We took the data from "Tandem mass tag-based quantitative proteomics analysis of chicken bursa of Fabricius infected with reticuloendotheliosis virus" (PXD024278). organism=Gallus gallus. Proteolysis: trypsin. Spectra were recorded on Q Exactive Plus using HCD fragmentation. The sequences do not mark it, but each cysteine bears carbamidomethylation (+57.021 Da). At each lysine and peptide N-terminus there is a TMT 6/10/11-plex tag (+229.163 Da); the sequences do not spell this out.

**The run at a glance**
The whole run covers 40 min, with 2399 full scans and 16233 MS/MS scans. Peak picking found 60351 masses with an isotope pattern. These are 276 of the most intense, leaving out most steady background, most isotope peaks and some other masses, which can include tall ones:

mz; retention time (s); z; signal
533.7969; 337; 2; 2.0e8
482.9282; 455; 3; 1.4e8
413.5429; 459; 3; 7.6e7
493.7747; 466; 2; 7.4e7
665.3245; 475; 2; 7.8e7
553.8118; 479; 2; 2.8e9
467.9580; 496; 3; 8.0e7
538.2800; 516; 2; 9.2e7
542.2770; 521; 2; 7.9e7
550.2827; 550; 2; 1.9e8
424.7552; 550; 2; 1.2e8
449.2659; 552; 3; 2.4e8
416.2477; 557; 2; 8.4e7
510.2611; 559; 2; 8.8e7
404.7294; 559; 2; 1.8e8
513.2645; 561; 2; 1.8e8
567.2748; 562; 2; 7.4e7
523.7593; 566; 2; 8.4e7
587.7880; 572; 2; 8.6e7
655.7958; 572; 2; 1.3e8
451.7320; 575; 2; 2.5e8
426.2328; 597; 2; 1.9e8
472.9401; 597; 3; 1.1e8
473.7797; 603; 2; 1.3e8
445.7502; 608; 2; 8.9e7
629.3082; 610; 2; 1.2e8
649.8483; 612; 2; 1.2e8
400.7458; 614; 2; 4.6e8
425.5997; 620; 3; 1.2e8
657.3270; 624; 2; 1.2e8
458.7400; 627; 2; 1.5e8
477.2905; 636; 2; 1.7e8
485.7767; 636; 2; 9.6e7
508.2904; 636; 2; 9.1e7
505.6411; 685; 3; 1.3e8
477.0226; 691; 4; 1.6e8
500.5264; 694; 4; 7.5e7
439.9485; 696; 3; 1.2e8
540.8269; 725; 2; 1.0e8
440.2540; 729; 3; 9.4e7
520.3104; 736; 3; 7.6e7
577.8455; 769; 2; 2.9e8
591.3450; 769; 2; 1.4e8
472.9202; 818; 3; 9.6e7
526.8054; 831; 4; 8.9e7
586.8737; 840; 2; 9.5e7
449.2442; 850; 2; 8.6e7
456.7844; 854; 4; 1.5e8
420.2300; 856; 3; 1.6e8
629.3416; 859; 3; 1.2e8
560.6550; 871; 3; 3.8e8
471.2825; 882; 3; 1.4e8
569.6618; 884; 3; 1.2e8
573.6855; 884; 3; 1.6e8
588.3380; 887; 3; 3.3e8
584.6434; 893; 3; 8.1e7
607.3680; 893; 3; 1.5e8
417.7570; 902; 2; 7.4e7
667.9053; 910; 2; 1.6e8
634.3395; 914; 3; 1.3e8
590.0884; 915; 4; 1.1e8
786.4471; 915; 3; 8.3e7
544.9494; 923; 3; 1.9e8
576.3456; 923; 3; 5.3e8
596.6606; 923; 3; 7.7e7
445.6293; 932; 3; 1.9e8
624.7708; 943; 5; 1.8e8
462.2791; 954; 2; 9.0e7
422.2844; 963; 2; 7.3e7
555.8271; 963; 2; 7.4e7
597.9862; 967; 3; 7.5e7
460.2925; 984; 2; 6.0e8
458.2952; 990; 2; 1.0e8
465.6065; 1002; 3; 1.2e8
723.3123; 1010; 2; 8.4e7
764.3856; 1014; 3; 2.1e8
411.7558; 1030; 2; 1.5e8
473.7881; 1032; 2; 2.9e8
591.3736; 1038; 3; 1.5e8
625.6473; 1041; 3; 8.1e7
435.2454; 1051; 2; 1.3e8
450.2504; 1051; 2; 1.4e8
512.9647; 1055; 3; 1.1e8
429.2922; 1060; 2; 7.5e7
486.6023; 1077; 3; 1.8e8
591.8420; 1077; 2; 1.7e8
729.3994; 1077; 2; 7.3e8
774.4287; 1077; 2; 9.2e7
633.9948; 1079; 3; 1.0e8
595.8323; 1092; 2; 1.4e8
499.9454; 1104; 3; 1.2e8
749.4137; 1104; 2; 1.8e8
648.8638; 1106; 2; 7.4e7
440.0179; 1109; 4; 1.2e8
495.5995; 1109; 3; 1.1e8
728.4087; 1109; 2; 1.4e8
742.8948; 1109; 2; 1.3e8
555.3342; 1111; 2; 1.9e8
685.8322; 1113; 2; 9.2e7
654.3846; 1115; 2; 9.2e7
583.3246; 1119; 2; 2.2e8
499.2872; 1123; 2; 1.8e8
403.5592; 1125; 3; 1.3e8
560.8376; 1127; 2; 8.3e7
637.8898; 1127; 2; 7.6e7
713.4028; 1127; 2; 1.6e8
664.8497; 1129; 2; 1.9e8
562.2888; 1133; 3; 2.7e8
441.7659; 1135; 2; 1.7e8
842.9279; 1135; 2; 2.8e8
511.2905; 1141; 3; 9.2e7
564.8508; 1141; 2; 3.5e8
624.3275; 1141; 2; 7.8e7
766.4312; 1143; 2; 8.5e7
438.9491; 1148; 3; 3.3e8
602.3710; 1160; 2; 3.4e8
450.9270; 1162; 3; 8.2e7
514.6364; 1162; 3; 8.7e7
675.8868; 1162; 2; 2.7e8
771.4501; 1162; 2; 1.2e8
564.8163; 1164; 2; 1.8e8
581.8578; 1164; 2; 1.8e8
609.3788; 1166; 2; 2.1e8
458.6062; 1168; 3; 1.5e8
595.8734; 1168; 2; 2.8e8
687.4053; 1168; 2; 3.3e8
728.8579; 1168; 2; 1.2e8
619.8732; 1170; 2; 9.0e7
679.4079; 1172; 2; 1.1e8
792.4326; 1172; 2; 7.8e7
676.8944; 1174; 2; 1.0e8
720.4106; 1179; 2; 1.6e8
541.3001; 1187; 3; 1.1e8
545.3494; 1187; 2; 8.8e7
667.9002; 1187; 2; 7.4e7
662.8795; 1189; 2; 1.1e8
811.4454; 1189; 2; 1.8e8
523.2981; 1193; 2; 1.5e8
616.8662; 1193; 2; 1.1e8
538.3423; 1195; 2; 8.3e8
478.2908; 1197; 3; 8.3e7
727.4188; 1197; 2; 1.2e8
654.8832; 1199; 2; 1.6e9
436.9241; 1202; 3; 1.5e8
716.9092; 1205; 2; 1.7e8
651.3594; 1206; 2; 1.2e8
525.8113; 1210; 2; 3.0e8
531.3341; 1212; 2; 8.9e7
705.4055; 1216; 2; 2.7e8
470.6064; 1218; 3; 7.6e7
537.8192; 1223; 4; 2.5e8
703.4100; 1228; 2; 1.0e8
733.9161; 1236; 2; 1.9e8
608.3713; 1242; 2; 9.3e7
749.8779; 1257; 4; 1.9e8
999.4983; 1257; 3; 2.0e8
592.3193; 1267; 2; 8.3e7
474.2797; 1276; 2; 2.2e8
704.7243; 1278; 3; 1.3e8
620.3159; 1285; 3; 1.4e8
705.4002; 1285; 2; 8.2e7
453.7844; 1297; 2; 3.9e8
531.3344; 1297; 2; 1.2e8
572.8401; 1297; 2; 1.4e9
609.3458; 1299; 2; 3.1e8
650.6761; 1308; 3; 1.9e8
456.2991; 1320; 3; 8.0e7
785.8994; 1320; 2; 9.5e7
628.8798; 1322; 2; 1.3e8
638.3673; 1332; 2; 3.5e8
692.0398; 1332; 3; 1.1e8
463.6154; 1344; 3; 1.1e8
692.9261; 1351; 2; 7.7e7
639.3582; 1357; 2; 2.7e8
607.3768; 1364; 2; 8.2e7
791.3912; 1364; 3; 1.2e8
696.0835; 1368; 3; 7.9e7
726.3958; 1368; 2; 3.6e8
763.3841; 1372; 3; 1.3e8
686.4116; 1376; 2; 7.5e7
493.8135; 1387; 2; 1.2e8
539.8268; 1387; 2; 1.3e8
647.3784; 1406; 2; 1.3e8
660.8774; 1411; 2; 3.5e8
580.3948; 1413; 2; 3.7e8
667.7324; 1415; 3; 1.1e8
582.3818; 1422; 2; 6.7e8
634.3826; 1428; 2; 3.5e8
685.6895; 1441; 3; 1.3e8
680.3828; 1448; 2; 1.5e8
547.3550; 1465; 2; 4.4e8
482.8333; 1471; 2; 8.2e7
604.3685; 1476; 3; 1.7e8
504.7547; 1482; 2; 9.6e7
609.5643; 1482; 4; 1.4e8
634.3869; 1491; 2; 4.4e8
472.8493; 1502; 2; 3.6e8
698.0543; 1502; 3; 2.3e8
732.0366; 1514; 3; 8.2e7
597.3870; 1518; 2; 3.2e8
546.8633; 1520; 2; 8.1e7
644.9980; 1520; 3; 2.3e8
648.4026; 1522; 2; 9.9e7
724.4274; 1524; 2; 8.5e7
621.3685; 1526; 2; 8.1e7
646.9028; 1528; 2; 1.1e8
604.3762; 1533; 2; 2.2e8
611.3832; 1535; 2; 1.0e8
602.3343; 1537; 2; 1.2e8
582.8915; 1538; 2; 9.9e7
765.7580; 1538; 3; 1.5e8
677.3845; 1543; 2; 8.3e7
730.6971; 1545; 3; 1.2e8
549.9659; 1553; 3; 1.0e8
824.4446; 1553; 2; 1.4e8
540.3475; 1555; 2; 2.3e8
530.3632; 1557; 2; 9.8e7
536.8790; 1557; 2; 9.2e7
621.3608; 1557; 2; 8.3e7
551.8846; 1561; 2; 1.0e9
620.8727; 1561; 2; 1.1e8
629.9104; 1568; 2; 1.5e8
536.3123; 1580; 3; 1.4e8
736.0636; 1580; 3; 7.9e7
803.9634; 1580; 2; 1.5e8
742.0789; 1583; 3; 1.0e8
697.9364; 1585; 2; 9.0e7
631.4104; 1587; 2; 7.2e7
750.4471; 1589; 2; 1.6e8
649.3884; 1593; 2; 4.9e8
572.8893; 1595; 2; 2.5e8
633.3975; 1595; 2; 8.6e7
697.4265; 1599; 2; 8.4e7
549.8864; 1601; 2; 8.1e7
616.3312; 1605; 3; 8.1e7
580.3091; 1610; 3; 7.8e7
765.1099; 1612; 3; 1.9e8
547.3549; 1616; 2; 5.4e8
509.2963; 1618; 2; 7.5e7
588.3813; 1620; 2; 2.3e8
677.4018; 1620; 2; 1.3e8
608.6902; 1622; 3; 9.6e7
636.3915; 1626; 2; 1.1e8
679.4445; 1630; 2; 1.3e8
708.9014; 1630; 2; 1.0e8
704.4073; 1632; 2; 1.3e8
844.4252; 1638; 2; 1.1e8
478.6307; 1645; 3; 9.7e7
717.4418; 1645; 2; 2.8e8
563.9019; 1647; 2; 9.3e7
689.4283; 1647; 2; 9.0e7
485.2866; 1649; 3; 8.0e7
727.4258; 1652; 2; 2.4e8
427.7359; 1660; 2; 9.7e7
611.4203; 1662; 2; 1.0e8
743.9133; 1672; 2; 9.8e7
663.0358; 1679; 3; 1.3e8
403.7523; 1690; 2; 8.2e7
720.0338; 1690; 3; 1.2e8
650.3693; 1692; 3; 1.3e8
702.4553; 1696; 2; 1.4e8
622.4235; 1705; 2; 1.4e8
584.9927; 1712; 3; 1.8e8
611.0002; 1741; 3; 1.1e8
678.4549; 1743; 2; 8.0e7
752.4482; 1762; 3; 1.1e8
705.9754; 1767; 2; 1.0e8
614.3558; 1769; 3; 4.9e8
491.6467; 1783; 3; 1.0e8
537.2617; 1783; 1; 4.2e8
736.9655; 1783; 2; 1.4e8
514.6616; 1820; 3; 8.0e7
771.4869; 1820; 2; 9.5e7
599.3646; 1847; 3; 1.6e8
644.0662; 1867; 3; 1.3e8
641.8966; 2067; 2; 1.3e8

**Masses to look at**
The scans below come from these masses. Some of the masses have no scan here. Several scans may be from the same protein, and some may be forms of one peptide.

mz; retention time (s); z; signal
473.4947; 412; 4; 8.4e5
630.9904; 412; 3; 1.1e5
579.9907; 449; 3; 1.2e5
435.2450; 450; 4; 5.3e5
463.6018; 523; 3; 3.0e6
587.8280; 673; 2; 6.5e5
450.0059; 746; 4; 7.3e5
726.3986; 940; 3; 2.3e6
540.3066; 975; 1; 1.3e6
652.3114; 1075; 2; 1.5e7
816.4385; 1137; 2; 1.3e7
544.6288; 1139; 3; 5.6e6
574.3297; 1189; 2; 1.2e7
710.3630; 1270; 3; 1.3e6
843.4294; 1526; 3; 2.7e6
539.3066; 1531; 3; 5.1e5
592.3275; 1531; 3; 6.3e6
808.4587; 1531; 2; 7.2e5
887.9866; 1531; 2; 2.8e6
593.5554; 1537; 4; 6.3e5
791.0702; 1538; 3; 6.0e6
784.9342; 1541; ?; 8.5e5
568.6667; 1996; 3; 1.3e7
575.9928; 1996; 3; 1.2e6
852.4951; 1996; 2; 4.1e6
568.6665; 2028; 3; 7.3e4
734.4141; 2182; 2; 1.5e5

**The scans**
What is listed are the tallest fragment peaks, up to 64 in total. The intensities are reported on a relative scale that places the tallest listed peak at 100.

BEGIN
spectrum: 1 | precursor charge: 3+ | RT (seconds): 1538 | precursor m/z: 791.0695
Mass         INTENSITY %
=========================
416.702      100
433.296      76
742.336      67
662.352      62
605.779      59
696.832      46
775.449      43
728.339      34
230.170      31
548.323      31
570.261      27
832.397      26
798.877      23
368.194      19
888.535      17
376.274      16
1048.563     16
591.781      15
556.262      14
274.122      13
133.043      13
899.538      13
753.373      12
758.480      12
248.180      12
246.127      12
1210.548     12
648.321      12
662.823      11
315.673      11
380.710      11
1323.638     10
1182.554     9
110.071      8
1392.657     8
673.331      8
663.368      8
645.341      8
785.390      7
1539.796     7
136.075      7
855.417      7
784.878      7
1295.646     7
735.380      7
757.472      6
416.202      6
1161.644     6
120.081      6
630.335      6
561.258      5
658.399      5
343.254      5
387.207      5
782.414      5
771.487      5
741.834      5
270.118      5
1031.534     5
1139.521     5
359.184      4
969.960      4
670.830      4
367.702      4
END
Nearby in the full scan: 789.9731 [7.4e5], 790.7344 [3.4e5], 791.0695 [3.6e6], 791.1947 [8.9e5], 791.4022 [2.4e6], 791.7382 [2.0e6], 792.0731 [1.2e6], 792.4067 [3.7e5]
Call: ERDSN(deam)GSYALCLLNDGK
Reliability: 0.98
Fragment assignments: b5^2 416.702, y2 433.296, b11^2 742.336, b9^2 605.779, y5 775.449, cleaved tag 230.170, y3 548.323, b8^2 570.261, b5 832.397, b12^2 798.877, y6 888.535, y1 376.274, y7 1048.563, int(LC) 274.122, immonium C(cam) 133.043, int(LC-CO) 246.127, b9 1210.548, b3^2 315.673, b10 1323.638, a9 1182.554, y4-NH3 645.341, precursor-NH3^3 785.390, y12 1539.796, immonium Y 136.075, b13^2 855.417, a10 1295.646, y8 1161.644, b3 630.335, b8-H2O^2 561.258, int(LCL) 387.207, y7-NH3 1031.534, b8 1139.521, b15^2 969.960

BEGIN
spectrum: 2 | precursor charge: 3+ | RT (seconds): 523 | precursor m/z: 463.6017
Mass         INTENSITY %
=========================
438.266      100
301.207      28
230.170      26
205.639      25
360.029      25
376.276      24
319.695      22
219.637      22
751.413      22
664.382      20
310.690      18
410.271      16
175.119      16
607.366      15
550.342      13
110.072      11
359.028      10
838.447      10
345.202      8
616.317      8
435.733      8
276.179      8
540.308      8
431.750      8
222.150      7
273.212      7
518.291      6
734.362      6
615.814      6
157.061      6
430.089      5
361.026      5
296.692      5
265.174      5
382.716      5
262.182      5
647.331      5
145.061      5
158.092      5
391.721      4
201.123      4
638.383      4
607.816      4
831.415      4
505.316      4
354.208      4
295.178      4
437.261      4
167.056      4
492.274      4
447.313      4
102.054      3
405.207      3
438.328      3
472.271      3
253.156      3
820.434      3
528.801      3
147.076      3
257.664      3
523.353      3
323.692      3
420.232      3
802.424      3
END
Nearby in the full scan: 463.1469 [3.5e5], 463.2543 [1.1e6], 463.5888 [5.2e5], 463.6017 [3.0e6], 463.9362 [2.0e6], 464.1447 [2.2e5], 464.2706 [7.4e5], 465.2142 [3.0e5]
Call: AHLSSGGSSK
Reliability: 0.99
Fragment assignments: b2 438.266, b1 301.207, cleaved tag 230.170, y1 376.276, b4^2 319.695, b2^2 219.637, y6 751.413, y5 664.382, b4-H2O^2 310.690, a2 410.271, y4 607.366, y3 550.342, immonium H 110.072, y7 838.447, b3^2 276.179, a1 273.212, b6-H2O^2 382.716, int(SG) 145.061, b6^2 391.721, int(LS) 201.123, b4 638.383, b5-H2O^2 354.208, y4-H2O^2 295.178, y7-H2O 820.434, a3 523.353, y5-H2O^2 323.692, b7^2 420.232
Probably mixed in: GRNPSELTER (3+, m/z 463.25): y1 175.119, y3 405.207, y4 518.291, y5 647.331, y7 831.415

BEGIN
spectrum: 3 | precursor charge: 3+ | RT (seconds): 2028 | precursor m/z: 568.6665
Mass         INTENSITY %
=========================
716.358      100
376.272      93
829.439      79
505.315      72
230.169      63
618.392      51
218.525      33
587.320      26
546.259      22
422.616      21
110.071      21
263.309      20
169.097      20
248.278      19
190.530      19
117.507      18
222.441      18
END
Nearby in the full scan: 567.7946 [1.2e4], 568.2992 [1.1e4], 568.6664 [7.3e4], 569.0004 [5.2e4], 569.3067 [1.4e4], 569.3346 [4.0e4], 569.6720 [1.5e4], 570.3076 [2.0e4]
Call: ELDELVSALEK
Reliability: 0.99
Fragment assignments: b4 716.358, y1 376.272, b5 829.439, y2 505.315, cleaved tag 230.169, y3 618.392, b3 587.320

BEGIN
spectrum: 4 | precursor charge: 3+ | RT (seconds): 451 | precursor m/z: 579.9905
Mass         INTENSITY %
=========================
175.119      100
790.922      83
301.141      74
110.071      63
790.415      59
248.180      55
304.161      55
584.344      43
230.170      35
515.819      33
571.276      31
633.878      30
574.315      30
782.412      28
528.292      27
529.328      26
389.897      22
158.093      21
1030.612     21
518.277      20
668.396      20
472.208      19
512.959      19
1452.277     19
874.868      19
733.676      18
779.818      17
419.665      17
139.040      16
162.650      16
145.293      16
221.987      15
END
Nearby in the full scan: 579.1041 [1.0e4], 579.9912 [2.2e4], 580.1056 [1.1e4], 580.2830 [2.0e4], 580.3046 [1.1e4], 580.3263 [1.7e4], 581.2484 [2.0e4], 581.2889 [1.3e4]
Call: KGASVEHVCHR
Reliability: 0.90
Fragment assignments: y1 175.119, immonium H 110.071, b7^2 584.344, cleaved tag 230.170, b6^2 515.819, y4 571.276, b8^2 633.878, precursor-NH3^3 574.315, b10^2 782.412, y1-NH3 158.093, b6 1030.612, y3 472.208

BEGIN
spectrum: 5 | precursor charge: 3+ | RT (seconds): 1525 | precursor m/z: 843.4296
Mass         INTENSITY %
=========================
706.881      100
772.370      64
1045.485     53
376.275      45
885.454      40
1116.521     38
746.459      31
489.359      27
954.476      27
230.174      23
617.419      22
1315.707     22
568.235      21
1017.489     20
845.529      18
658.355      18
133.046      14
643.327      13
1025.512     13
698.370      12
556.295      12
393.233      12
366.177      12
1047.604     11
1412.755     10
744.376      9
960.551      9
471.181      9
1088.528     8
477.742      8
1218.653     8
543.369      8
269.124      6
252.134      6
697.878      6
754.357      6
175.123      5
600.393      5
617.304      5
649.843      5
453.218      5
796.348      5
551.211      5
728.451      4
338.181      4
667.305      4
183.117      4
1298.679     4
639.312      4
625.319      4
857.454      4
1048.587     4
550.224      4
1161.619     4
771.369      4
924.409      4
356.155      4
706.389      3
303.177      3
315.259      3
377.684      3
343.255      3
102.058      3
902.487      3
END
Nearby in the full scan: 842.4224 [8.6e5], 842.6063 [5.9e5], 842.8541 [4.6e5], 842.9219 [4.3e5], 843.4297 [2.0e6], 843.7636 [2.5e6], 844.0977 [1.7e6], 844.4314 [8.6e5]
Call: YYSELCAPPGNSDVEQLK
Reliability: 0.99
Fragment assignments: y11^2 706.881, b4 772.370, b6 1045.485, y1 376.275, b5 885.454, b7 1116.521, y4 746.459, y2 489.359, y3 617.419, y10 1315.707, int(PPGNSD) 568.235, a6 1017.489, y5 845.529, y10^2 658.355, b3 643.327, y11-NH3^2 698.370, b2 556.295, b1 393.233, int(PPGN) 366.177, y11 1412.755, a4 744.376, y6 960.551, int(PGNSD) 471.181, a7 1088.528, y9 1218.653, int(PGN) 269.124, int(PPG) 252.134, y11-H2O^2 697.878, b4-H2O 754.357, y3-NH3 600.393, y10-NH3^2 649.843, y4-H2O 728.451, y10-NH3 1298.679, b3-H2O 625.319, a5 857.454, y8 1161.619, int(PGNS) 356.155

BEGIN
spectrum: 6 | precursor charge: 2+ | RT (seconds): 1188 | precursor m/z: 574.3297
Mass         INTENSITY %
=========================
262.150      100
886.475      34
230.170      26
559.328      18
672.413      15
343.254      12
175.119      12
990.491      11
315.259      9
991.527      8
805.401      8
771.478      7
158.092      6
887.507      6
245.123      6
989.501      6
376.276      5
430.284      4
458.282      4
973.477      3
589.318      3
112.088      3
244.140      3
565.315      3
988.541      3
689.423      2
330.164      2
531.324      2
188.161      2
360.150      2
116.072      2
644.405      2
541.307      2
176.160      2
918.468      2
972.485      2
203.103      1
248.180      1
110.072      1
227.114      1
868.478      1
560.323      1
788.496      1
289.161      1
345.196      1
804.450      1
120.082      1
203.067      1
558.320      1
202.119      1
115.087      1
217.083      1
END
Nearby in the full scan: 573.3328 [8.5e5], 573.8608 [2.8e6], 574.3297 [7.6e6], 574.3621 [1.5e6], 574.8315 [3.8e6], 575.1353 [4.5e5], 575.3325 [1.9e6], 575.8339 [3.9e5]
Call: ISEIVDSR
Reliability: 0.99
Fragment assignments: y2 262.150, cleaved tag 230.170, b3 559.328, b4 672.413, b1 343.254, y1 175.119, a1 315.259, y7 805.401, b5 771.478, y1-NH3 158.092, y2-NH3 245.123, b2 430.284, y2-H2O 244.140, int(SEI) 330.164, y3-NH3 360.150, int(DS) 203.067, int(SE) 217.083

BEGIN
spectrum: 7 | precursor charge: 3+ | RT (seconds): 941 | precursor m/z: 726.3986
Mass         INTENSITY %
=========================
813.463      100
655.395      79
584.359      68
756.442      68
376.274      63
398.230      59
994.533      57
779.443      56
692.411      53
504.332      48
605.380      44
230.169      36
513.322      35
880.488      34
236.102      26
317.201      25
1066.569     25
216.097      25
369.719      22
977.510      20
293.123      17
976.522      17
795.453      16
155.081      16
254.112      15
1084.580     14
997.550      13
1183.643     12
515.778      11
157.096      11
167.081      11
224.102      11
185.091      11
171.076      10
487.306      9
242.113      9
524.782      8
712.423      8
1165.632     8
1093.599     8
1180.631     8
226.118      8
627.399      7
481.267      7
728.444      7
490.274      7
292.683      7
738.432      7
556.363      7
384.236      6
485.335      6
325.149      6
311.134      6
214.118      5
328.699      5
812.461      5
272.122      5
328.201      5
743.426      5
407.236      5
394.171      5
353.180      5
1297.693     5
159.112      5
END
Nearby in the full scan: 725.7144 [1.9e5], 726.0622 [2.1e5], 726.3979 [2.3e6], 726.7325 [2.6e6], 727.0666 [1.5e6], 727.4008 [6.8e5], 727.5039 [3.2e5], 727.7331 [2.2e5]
Call: SPVAATGPSSVNTSSTQK
Reliability: 0.99
Fragment assignments: b7 813.463, b5 655.395, b4 584.359, b6 756.442, y1 376.274, y7 994.533, y5 779.443, y4 692.411, y2 504.332, y3 605.380, cleaved tag 230.169, b3 513.322, y6 880.488, b1 317.201, b10-H2O 1066.569, int(NT) 216.097, y7-NH3 977.510, y7-H2O 976.522, b7-H2O 795.453, int(GP) 155.081, int(PSS-H2O) 254.112, b10 1084.580, b9 997.550, b11 1183.643, int(PS-CO) 157.096, int(PS-H2O) 167.081, int(GPS-H2O) 224.102, int(PS) 185.091, y2-NH3 487.306, int(GPS) 242.113, b11-H2O 1165.632, y8 1093.599, y9 1180.631, a5 627.399, a6 728.444, b6-H2O 738.432, a4 556.363, int(VN) 214.118, int(PSS) 272.122, b12 1297.693

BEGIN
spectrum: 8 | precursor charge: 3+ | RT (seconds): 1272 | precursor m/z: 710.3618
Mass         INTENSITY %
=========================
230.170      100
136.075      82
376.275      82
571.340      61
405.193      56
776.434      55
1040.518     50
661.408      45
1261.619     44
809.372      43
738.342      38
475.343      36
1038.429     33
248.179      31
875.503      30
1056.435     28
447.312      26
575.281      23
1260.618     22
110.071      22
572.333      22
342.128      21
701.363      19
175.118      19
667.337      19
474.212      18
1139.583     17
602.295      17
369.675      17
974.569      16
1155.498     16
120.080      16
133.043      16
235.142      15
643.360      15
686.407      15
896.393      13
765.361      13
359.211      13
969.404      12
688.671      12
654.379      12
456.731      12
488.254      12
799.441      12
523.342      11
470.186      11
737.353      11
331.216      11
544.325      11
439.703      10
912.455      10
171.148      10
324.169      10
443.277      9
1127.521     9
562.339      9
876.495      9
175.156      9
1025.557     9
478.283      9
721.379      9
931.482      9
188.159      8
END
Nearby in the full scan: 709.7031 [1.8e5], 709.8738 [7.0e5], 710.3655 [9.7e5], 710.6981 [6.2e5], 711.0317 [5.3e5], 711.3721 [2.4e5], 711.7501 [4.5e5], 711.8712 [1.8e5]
Call: QGCYACSVVVDGEVK
Reliability: 0.99
Fragment assignments: cleaved tag 230.170, immonium Y 136.075, y1 376.275, y5 776.434, y4 661.408, b5 809.372, b4 738.342, y2 475.343, b7-H2O 1038.429, y6 875.503, b7 1056.435, b3 575.281, y9-NH3^2 572.333, y7 974.569, b8 1155.498, immonium C(cam) 133.043, b6 969.404, a8 1127.521

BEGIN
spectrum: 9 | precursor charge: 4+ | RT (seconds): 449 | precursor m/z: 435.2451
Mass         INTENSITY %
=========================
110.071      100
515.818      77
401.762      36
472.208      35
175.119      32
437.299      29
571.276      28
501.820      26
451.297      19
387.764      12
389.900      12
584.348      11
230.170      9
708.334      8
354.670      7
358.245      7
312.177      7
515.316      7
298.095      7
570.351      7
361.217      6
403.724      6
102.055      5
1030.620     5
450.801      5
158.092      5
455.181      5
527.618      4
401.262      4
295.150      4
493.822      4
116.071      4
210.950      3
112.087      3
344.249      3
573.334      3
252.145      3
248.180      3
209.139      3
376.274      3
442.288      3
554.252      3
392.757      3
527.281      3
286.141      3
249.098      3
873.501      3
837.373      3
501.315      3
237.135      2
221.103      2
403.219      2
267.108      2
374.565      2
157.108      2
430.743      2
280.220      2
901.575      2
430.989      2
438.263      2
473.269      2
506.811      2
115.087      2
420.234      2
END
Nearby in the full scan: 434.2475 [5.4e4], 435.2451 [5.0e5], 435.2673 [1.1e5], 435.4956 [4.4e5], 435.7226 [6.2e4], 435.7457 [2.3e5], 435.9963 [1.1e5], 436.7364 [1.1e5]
The same neutral mass as scan 4, at another charge and at about the same time. Recurring here: that scan's b6, b6^2, b7^2, y1, y3 and y4.
Call: KGASVEHVCHR
Reliability: 0.99
Fragment assignments: immonium H 110.071, b6^2 515.818, b4^2 401.762, y3 472.208, y1 175.119, y4 571.276, b5^2 451.297, b7^3 389.900, b7^2 584.348, cleaved tag 230.170, y5 708.334, y5^2 354.670, b3^2 358.245, y2 312.177, int(CH) 298.095, immonium E 102.055, b6 1030.620, y1-NH3 158.092, y3-NH3 455.181, y2-NH3 295.150, immonium R-NH3 112.087, int(HV-CO) 209.139, b5-H2O^2 442.288, y4-NH3 554.252, b4-H2O^2 392.757, y4^2 286.141, int(EH-H2O) 249.098, y6 837.373, int(HV) 237.135, int(EH) 267.108, y1-H2O 157.108, precursor-H2O^4 430.743, precursor-NH3^4 430.989, b6-H2O^2 506.811

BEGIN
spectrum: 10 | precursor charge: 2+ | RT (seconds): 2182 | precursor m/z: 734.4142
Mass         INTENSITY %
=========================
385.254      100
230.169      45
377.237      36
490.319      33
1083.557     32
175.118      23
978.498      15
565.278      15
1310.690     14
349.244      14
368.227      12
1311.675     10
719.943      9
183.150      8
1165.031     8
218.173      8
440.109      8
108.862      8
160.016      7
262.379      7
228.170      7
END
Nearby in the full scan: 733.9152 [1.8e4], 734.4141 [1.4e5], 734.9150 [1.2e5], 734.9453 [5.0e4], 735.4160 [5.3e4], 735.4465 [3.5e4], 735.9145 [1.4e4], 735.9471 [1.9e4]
Call: FLPFSFDPIR
Reliability: 0.75
Other candidates: another sequence or form (0.25)
Fragment assignments: y3 385.254, cleaved tag 230.169, b1 377.237, b2 490.319, b7 1083.557, y1 175.118, y8 978.498, a1 349.244, y3-NH3 368.227

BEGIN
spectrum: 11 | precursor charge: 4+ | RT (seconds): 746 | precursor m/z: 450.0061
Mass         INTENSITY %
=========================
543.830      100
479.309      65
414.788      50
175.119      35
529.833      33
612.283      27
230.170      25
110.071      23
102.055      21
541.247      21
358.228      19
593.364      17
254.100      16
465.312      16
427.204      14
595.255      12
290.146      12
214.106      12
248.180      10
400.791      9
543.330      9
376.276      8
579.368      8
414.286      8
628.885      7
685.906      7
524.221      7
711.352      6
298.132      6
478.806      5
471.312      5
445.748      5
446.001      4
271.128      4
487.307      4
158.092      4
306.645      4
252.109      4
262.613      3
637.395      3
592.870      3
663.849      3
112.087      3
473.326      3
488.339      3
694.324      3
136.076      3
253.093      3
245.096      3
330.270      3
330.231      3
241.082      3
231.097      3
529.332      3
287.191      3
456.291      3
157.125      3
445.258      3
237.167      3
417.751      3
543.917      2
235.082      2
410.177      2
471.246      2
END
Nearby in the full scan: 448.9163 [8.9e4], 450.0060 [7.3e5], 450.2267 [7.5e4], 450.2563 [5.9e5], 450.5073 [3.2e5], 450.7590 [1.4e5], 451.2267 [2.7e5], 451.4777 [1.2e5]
Call: GALKEEVANHDR
Reliability: 0.99
Fragment assignments: b6^2 543.830, b5^2 479.309, b4^2 414.788, y1 175.119, y5 612.283, cleaved tag 230.170, immonium H 110.071, immonium E 102.055, y4 541.247, b2 358.228, b7^2 593.364, y3 427.204, y5-NH3 595.255, y2 290.146, y3^2 214.106, b8^2 628.885, b9^2 685.906, y4-NH3 524.221, y6 711.352, y5-NH3^2 298.132, b3 471.312, precursor-NH3^4 445.748, precursor-NH3^4 M+1 446.001, y4^2 271.128, int(KE) 487.307, y1-NH3 158.092, y5^2 306.645, int(NH) 252.109, y4-NH3^2 262.613, y9^2 663.849, immonium R-NH3 112.087, y6-NH3 694.324, int(HD) 253.093, a2 330.231, b1 287.191, y3-NH3 410.177

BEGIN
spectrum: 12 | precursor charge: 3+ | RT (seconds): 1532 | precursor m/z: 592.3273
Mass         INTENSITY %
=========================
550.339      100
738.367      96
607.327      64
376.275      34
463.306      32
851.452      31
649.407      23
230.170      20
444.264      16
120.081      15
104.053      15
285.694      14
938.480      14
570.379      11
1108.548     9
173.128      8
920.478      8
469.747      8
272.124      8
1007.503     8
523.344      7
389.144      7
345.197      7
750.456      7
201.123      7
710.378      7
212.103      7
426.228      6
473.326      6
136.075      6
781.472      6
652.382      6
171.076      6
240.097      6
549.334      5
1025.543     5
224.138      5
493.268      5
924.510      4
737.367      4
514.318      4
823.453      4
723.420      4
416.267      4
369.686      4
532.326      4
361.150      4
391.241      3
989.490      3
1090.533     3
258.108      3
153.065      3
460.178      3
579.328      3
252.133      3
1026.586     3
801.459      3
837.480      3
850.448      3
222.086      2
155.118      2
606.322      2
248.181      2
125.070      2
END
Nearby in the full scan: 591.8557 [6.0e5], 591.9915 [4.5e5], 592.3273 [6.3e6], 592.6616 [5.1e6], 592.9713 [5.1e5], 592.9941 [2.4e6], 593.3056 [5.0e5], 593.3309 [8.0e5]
Call: DVYMLSSTVSSK
Reliability: 0.99
Fragment assignments: y3 550.339, b4 738.367, b3 607.327, y1 376.275, y2 463.306, b5 851.452, y4 649.407, cleaved tag 230.170, b2 444.264, immonium M 104.053, b6 938.480, b8-H2O 1108.548, int(LS-CO) 173.128, b6-H2O 920.478, b7-H2O 1007.503, b1 345.197, y5 750.456, int(LS) 201.123, immonium Y 136.075, y7 924.510, a5 823.453, a2 416.267, y3-H2O 532.326, a3 579.328, y6 837.480

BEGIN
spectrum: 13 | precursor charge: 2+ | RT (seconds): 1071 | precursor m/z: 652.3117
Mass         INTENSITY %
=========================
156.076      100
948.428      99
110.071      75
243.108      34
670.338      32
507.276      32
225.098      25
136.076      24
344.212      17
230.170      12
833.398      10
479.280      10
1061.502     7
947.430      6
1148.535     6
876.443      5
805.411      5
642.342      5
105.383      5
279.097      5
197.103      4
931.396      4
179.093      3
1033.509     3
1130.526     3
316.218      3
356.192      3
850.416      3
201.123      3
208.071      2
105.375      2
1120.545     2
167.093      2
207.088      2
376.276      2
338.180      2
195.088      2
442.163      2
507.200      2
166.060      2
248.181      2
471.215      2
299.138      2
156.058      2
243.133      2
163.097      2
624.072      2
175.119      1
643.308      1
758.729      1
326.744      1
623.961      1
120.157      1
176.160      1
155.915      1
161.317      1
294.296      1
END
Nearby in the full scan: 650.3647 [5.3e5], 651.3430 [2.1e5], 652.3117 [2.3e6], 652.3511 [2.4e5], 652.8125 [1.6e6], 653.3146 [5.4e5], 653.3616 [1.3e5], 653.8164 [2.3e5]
Call: NYYYDISH
Reliability: 0.99
Fragment assignments: y1 156.076, b5 948.428, immonium H 110.071, y2 243.108, b3 670.338, b2 507.276, y2-H2O 225.098, immonium Y 136.076, b1 344.212, cleaved tag 230.170, b4 833.398, a2 479.280, b6 1061.502, b7 1148.535, a4 805.411, a3 642.342, int(YD) 279.097, b5-NH3 931.396, a6 1033.509, b7-H2O 1130.526, a1 316.218, y3 356.192, int(IS) 201.123, a7 1120.545, y3-H2O 338.180, int(YYD) 442.163, y4 471.215, precursor-H2O^2 643.308

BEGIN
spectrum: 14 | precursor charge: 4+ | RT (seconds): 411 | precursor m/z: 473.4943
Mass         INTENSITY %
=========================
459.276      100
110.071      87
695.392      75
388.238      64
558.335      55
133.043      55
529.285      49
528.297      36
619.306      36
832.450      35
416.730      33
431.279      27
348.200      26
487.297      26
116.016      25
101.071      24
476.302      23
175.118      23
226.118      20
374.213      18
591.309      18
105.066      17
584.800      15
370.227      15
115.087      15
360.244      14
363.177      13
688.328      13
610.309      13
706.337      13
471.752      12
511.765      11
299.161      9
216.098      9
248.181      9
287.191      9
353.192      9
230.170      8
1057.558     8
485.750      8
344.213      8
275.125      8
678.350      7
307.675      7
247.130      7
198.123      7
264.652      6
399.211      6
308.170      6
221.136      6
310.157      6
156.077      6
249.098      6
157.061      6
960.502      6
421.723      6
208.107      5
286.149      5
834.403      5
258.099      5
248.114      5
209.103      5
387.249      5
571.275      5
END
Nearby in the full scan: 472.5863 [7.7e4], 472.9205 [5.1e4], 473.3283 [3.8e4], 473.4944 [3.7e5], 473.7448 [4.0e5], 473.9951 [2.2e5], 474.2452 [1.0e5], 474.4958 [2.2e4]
Call: GTACSQPQHHALAQR
Reliability: 0.99
Fragment assignments: b3 459.276, immonium H 110.071, y6 695.392, b2 388.238, y5 558.335, immonium C(cam) 133.043, y9^2 529.285, b4 619.306, y7 832.450, y7^2 416.730, a3 431.279, y6^2 348.200, y4 487.297, immonium Q 101.071, y1 175.118, int(QP) 226.118, y3 374.213, a4 591.309, y10-NH3^2 584.800, b2-H2O 370.227, a2 360.244, int(PQH) 363.177, b5-H2O 688.328, b5 706.337, int(SQ) 216.098, b1 287.191, y9^3 353.192, cleaved tag 230.170, y9 1057.558, int(HH) 275.125, int(HH-CO) 247.130, int(QP-CO) 198.123, y8 960.502, y2-NH3 286.149, b6 834.403, int(HA) 209.103, int(PQHHA) 571.275

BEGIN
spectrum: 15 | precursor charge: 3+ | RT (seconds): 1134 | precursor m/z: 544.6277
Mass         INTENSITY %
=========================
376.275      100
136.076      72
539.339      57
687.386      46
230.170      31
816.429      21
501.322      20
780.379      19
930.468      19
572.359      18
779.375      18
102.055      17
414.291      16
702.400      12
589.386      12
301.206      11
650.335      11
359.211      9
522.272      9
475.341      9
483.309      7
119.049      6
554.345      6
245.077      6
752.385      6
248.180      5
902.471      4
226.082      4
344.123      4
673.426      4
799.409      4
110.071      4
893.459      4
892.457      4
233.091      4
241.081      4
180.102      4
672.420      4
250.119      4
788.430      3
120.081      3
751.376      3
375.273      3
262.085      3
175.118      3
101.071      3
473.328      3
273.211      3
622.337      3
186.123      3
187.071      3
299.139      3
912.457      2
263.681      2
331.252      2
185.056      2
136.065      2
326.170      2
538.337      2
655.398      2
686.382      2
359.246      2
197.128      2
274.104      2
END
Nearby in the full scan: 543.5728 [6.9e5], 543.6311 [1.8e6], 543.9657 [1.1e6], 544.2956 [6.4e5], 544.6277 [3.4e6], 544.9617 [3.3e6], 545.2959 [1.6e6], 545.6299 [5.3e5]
Call: ALSADENYYK
Reliability: 0.99
Fragment assignments: y1 376.275, immonium Y 136.076, y2 539.339, b5 687.386, cleaved tag 230.170, b6 816.429, b3 501.322, b7 930.468, b4 572.359, immonium E 102.055, b2 414.291, y3 702.400, b1 301.206, b3-H2O 483.309, b4-H2O 554.345, int(DE) 245.077, a7 902.471, y4-NH3 799.409, a6 788.430, a3 473.328, a1 273.211, int(AD) 187.071, b7-H2O 912.457, y1-NH3 359.246, int(SAD) 274.104
Probably mixed in: EYQELM(ox)NVK (3+, m/z 543.30): y2 475.341, b2 522.272, y3 589.386, b3 650.335, b4 779.375, b5 892.457

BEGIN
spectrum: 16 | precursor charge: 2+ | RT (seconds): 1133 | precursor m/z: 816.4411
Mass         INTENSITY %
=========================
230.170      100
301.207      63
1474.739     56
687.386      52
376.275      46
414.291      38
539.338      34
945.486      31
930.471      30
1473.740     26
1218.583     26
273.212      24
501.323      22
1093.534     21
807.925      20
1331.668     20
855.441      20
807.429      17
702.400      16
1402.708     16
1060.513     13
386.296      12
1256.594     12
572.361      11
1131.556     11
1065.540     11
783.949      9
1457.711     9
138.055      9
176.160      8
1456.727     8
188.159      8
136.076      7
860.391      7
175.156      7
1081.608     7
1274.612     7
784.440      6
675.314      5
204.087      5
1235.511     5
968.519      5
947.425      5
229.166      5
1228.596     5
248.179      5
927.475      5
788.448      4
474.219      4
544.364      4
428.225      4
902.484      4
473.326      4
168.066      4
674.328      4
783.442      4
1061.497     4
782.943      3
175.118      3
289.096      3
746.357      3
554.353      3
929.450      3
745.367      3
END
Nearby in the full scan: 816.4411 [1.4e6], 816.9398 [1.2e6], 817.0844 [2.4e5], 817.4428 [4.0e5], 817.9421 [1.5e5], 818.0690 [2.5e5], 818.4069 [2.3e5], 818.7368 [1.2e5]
Same neutral mass as scan 15, at another charge and at about the same time. The peaks in common include that scan's b2, b3, b4, b5, b7, y1, y2 and y3.
Call: ALSADENYYK
Reliability: 0.99
Fragment assignments: cleaved tag 230.170, b1 301.207, b5 687.386, y1 376.275, b2 414.291, y2 539.338, y5 945.486, b7 930.471, y8 1218.583, a1 273.212, b3 501.323, b8 1093.534, precursor-NH3^2 807.925, y9 1331.668, precursor-H2O^2 807.429, y3 702.400, y6 1060.513, a2 386.296, b9 1256.594, b4 572.361, y7 1131.556, a8 1065.540, immonium Y 136.076, a9 1228.596, y5-H2O 927.475, a4 544.364, a3 473.326, b4-H2O 554.353

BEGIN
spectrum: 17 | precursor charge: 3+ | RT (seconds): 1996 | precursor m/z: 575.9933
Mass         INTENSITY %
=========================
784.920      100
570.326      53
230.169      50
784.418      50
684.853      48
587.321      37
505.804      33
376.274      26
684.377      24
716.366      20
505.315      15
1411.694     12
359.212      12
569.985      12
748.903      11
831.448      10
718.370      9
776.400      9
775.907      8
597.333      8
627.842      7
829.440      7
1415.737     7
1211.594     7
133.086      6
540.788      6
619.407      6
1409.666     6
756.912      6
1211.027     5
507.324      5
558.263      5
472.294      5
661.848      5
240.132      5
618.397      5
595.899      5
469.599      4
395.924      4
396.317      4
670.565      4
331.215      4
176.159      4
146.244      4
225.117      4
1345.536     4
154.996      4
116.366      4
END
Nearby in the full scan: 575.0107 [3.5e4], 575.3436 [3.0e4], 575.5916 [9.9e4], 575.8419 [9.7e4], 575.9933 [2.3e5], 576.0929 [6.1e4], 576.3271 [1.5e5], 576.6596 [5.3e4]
Call: none found

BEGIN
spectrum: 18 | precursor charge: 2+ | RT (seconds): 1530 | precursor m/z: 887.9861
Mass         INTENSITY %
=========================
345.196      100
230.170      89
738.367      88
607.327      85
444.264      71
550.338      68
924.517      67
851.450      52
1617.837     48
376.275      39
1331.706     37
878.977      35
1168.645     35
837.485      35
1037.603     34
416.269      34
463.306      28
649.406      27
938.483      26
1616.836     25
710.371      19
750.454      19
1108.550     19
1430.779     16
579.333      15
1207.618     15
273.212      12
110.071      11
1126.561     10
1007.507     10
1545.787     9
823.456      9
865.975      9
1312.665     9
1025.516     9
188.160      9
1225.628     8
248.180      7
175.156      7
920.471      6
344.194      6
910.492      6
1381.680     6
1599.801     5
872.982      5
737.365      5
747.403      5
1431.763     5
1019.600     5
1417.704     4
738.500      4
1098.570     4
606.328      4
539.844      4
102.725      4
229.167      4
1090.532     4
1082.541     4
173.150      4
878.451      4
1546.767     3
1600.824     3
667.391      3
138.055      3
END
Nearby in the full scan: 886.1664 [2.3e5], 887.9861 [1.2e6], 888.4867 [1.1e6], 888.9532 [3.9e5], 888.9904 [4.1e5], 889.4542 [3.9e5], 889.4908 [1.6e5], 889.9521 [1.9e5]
The same neutral mass as scan 12, at another charge and at about the same time. Recurring here: that scan's b6, y1, y2, y3, y4, y5, y6 and y7.
Call: DVYMLSSTVSSK
Reliability: 0.99
Fragment assignments: b1 345.196, cleaved tag 230.170, b4 738.367, b3 607.327, b2 444.264, y3 550.338, y7 924.517, b5 851.450, y1 376.275, y10 1331.706, precursor-H2O^2 878.977, y9 1168.645, y6 837.485, y8 1037.603, a2 416.269, y2 463.306, y4 649.406, b6 938.483, a4 710.371, y5 750.454, b8-H2O 1108.550, y11 1430.779, a3 579.333, b9-H2O 1207.618, b8 1126.561, b7-H2O 1007.507, a5 823.456, b10 1312.665, b7 1025.516, b9 1225.628, b6-H2O 920.471, a6 910.492, b11-H2O 1381.680, y8-H2O 1019.600, a8 1098.570

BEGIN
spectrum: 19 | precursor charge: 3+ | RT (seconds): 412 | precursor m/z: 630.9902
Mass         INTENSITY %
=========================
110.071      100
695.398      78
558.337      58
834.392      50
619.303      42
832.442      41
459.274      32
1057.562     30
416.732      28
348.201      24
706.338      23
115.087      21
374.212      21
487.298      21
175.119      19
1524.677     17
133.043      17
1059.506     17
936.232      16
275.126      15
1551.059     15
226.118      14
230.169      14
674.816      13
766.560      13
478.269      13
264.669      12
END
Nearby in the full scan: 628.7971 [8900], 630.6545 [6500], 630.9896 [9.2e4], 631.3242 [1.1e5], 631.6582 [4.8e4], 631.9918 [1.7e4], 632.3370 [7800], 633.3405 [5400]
Same neutral mass as scan 14, in a different charge state and at about the same time. Shared peaks include scan 14's y3, y4, y5, y6, y6^2, y7, y7^2 and y9.
Call: GTACSQPQHHALAQR
Reliability: 0.99
Fragment assignments: immonium H 110.071, y6 695.398, y5 558.337, b6 834.392, b4 619.303, y7 832.442, b3 459.274, y9 1057.562, y7^2 416.732, y6^2 348.201, b5 706.338, y3 374.212, y4 487.298, y1 175.119, immonium C(cam) 133.043, b8 1059.506, int(HH) 275.126, int(QP) 226.118, cleaved tag 230.169

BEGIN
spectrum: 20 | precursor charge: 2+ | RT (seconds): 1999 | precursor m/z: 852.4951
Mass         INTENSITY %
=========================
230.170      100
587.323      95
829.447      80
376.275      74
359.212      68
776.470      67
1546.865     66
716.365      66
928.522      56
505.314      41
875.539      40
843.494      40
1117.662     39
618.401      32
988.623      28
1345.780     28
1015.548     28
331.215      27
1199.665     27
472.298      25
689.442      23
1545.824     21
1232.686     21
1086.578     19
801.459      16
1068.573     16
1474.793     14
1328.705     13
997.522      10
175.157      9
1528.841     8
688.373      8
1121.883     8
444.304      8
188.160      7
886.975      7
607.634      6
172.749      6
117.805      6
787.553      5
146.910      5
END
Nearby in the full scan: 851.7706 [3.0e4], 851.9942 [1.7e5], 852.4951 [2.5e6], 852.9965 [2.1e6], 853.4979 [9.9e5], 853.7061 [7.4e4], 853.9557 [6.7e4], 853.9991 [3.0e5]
The same neutral mass as scan 3, in a different charge state and at about the same time. Recurring here: that scan's b3, b4, b5, y1, y2 and y3.
Call: ELDELVSALEK
Reliability: 0.99
Fragment assignments: cleaved tag 230.170, b3 587.323, b5 829.447, y1 376.275, b1 359.212, y5 776.470, b4 716.365, b6 928.522, y2 505.314, y6 875.539, precursor-H2O^2 843.494, y8 1117.662, y3 618.401, y7 988.623, y10 1345.780, b7 1015.548, a1 331.215, b9 1199.665, b2 472.298, y4 689.442, y9 1232.686, b8 1086.578, a5 801.459, b8-H2O 1068.573, b10 1328.705, a4 688.373, a2 444.304

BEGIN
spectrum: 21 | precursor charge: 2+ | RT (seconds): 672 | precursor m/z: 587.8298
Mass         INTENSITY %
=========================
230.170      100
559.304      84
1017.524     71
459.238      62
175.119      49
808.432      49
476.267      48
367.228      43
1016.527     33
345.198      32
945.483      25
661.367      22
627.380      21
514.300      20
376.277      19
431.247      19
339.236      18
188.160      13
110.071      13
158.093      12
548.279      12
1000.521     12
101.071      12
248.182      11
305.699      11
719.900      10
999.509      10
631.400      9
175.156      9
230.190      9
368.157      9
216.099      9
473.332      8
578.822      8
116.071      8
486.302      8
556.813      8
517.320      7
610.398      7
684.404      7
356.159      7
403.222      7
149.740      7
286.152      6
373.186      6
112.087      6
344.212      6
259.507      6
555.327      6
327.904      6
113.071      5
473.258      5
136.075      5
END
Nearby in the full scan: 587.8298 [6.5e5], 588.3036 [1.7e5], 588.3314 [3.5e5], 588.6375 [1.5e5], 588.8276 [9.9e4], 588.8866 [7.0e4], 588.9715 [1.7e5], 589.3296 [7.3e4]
Call: HFLGTSQR
Reliability: 0.80
Other candidates: another sequence or form (0.20)
Fragment assignments: cleaved tag 230.170, y1 175.119, y7 808.432, b1 367.228, y6 661.367, b3 627.380, b2 514.300, a1 339.236, immonium H 110.071, y1-NH3 158.093, y5 548.279, immonium Q 101.071, precursor-H2O^2 578.822, a2 486.302, b4 684.404, y2-NH3 286.152, y3-NH3 373.186, immonium R-NH3 112.087

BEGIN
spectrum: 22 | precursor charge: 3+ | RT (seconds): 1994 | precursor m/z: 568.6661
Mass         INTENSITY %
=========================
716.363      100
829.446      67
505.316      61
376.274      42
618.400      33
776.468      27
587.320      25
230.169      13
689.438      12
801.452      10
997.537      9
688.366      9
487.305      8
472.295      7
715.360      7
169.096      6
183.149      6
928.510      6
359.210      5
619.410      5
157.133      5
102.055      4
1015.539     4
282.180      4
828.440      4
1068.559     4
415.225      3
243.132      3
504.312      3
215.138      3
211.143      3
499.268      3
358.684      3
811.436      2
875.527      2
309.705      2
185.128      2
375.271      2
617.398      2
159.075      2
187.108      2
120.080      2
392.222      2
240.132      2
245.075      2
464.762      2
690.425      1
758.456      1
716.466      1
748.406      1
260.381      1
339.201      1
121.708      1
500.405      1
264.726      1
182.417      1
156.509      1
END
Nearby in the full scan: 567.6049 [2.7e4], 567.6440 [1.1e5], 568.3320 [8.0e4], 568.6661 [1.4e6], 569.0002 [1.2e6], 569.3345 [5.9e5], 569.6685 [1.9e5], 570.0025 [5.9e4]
Same neutral mass as scan 20, in a different charge state and at about the same time. Recurring here: scan 20's b5, b6, b7, y1, y2, y3, y4 and y5.
Call: ELDELVSALEK
Reliability: 0.99
Fragment assignments: b4 716.363, b5 829.446, y2 505.316, y1 376.274, y3 618.400, y5 776.468, b3 587.320, cleaved tag 230.169, y4 689.438, a5 801.452, b7-H2O 997.537, a4 688.366, y2-H2O 487.305, b2 472.295, int(VS-H2O) 169.096, b6 928.510, b1 359.210, int(AL-CO) 157.133, immonium E 102.055, b7 1015.539, int(EL) 243.132, int(EL-CO) 215.138, b5-H2O 811.436, y3^2 309.705, int(AL) 185.128, int(SA) 159.075, int(VS) 187.108, int(DE) 245.075, y5-H2O 758.456

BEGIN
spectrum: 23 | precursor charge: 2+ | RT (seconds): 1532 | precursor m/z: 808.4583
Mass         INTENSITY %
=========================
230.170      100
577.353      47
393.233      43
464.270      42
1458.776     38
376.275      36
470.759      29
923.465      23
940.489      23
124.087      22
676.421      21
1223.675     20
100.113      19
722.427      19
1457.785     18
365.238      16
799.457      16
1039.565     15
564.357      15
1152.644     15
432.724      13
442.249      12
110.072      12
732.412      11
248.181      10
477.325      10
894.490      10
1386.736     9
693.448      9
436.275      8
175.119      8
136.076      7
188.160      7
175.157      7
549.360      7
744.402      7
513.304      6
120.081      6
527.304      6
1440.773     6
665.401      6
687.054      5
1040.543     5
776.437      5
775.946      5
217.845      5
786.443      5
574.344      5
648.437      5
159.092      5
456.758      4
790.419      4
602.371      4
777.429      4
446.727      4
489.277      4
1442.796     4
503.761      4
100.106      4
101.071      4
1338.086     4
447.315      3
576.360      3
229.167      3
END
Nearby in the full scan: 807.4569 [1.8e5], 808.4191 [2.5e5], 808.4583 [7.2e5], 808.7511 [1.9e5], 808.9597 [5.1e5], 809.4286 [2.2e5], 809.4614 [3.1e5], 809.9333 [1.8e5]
Call: YALVW(diox)GTSTK
Reliability: 0.90
Fragment assignments: cleaved tag 230.170, b3 577.353, b1 393.233, b2 464.270, y1 376.275, y6-NH3 923.465, y6 940.489, b4 676.421, y9 1223.675, y5 722.427, a1 365.238, precursor-H2O^2 799.457, y7 1039.565, y3 564.357, y8 1152.644, y2 477.325, b5 894.490, a2 436.275, immonium Y 136.076, a3 549.360, y4 665.401, immonium W 159.092

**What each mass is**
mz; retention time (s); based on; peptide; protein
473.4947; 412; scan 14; GTACSQPQHHALAQR; CGN
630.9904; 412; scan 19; GTACSQPQHHALAQR; CGN
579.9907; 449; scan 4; KGASVEHVCHR; DRG2
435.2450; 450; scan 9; KGASVEHVCHR; DRG2
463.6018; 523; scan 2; AHLSSGGSSK; Phosphoglucomutase-2 (Q5ZHU2)
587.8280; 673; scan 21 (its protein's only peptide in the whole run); HFLGTSQR (uncertain); GALNS, if the peptide is right (rests on one peptide)
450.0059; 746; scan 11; GALKEEVANHDR; CGN
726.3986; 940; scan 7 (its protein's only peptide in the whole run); SPVAATGPSSVNTSSTQK; ADNP (rests on one peptide)
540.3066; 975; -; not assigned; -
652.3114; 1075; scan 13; NYYYDISH; SYK
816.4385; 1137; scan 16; ALSADENYYK; SYK
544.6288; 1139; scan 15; ALSADENYYK; SYK
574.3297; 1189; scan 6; ISEIVDSR; PIK3R1
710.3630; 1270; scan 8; QGCYACSVVVDGEVK; PIK3R1
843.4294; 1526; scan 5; YYSELCAPPGNSDVEQLK; Phosphoglucomutase-2 (Q5ZHU2)
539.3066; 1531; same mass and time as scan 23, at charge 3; YALVW(diox)GTSTK; DRG2
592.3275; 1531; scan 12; DVYMLSSTVSSK; Phosphoglucomutase-2 (Q5ZHU2)
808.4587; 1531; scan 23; YALVW(diox)GTSTK; DRG2
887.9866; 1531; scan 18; DVYMLSSTVSSK; Phosphoglucomutase-2 (Q5ZHU2)
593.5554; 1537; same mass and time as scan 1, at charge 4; ERDSN(deam)GSYALCLLNDGK; SYK
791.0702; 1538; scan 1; ERDSN(deam)GSYALCLLNDGK; SYK
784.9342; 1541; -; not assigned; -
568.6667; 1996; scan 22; ELDELVSALEK; Phosphoglucomutase-2 (Q5ZHU2)
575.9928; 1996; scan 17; not assigned; -
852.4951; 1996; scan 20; ELDELVSALEK; Phosphoglucomutase-2 (Q5ZHU2)
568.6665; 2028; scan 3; ELDELVSALEK; Phosphoglucomutase-2 (Q5ZHU2)
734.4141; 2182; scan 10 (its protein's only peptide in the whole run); FLPFSFDPIR (uncertain); ATP6V0A1, if the peptide is right (rests on one peptide)

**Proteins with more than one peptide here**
- Scans 1, 13, 15 and 16: 3 peptides of Tyrosine-protein kinase SYK (SYK, F1N9Y5). These scans cover residues 195-211, 496-505 and 606-613 of its 613 residues.
- Scans 2, 3, 5, 12, 18, 20 and 22: 4 peptides of Phosphoglucomutase-2 (RCJMB04_33e1, Q5ZHU2). These scans cover residues 106-115, 368-379, 565-582 and 584-594 of its 609 residues.
- Scans 4, 9 and 23: 2 peptides of Developmentally-regulated GTP-binding protein 2 (DRG2, F1NIK3). These scans cover residues 311-321 and 332-341 of its 364 residues.
- Scans 6 and 8: 2 peptides of Phosphatidylinositol 3-kinase regulatory subunit alpha (PIK3R1, A0A3Q3ACS4). These scans cover residues 535-542 and 654-668 of its 724 residues.
- Scans 11, 14 and 19: 2 peptides of Cingulin (CGN, A0A8V1A6N2). These scans cover residues 341-355 and 480-491 of its 1174 residues.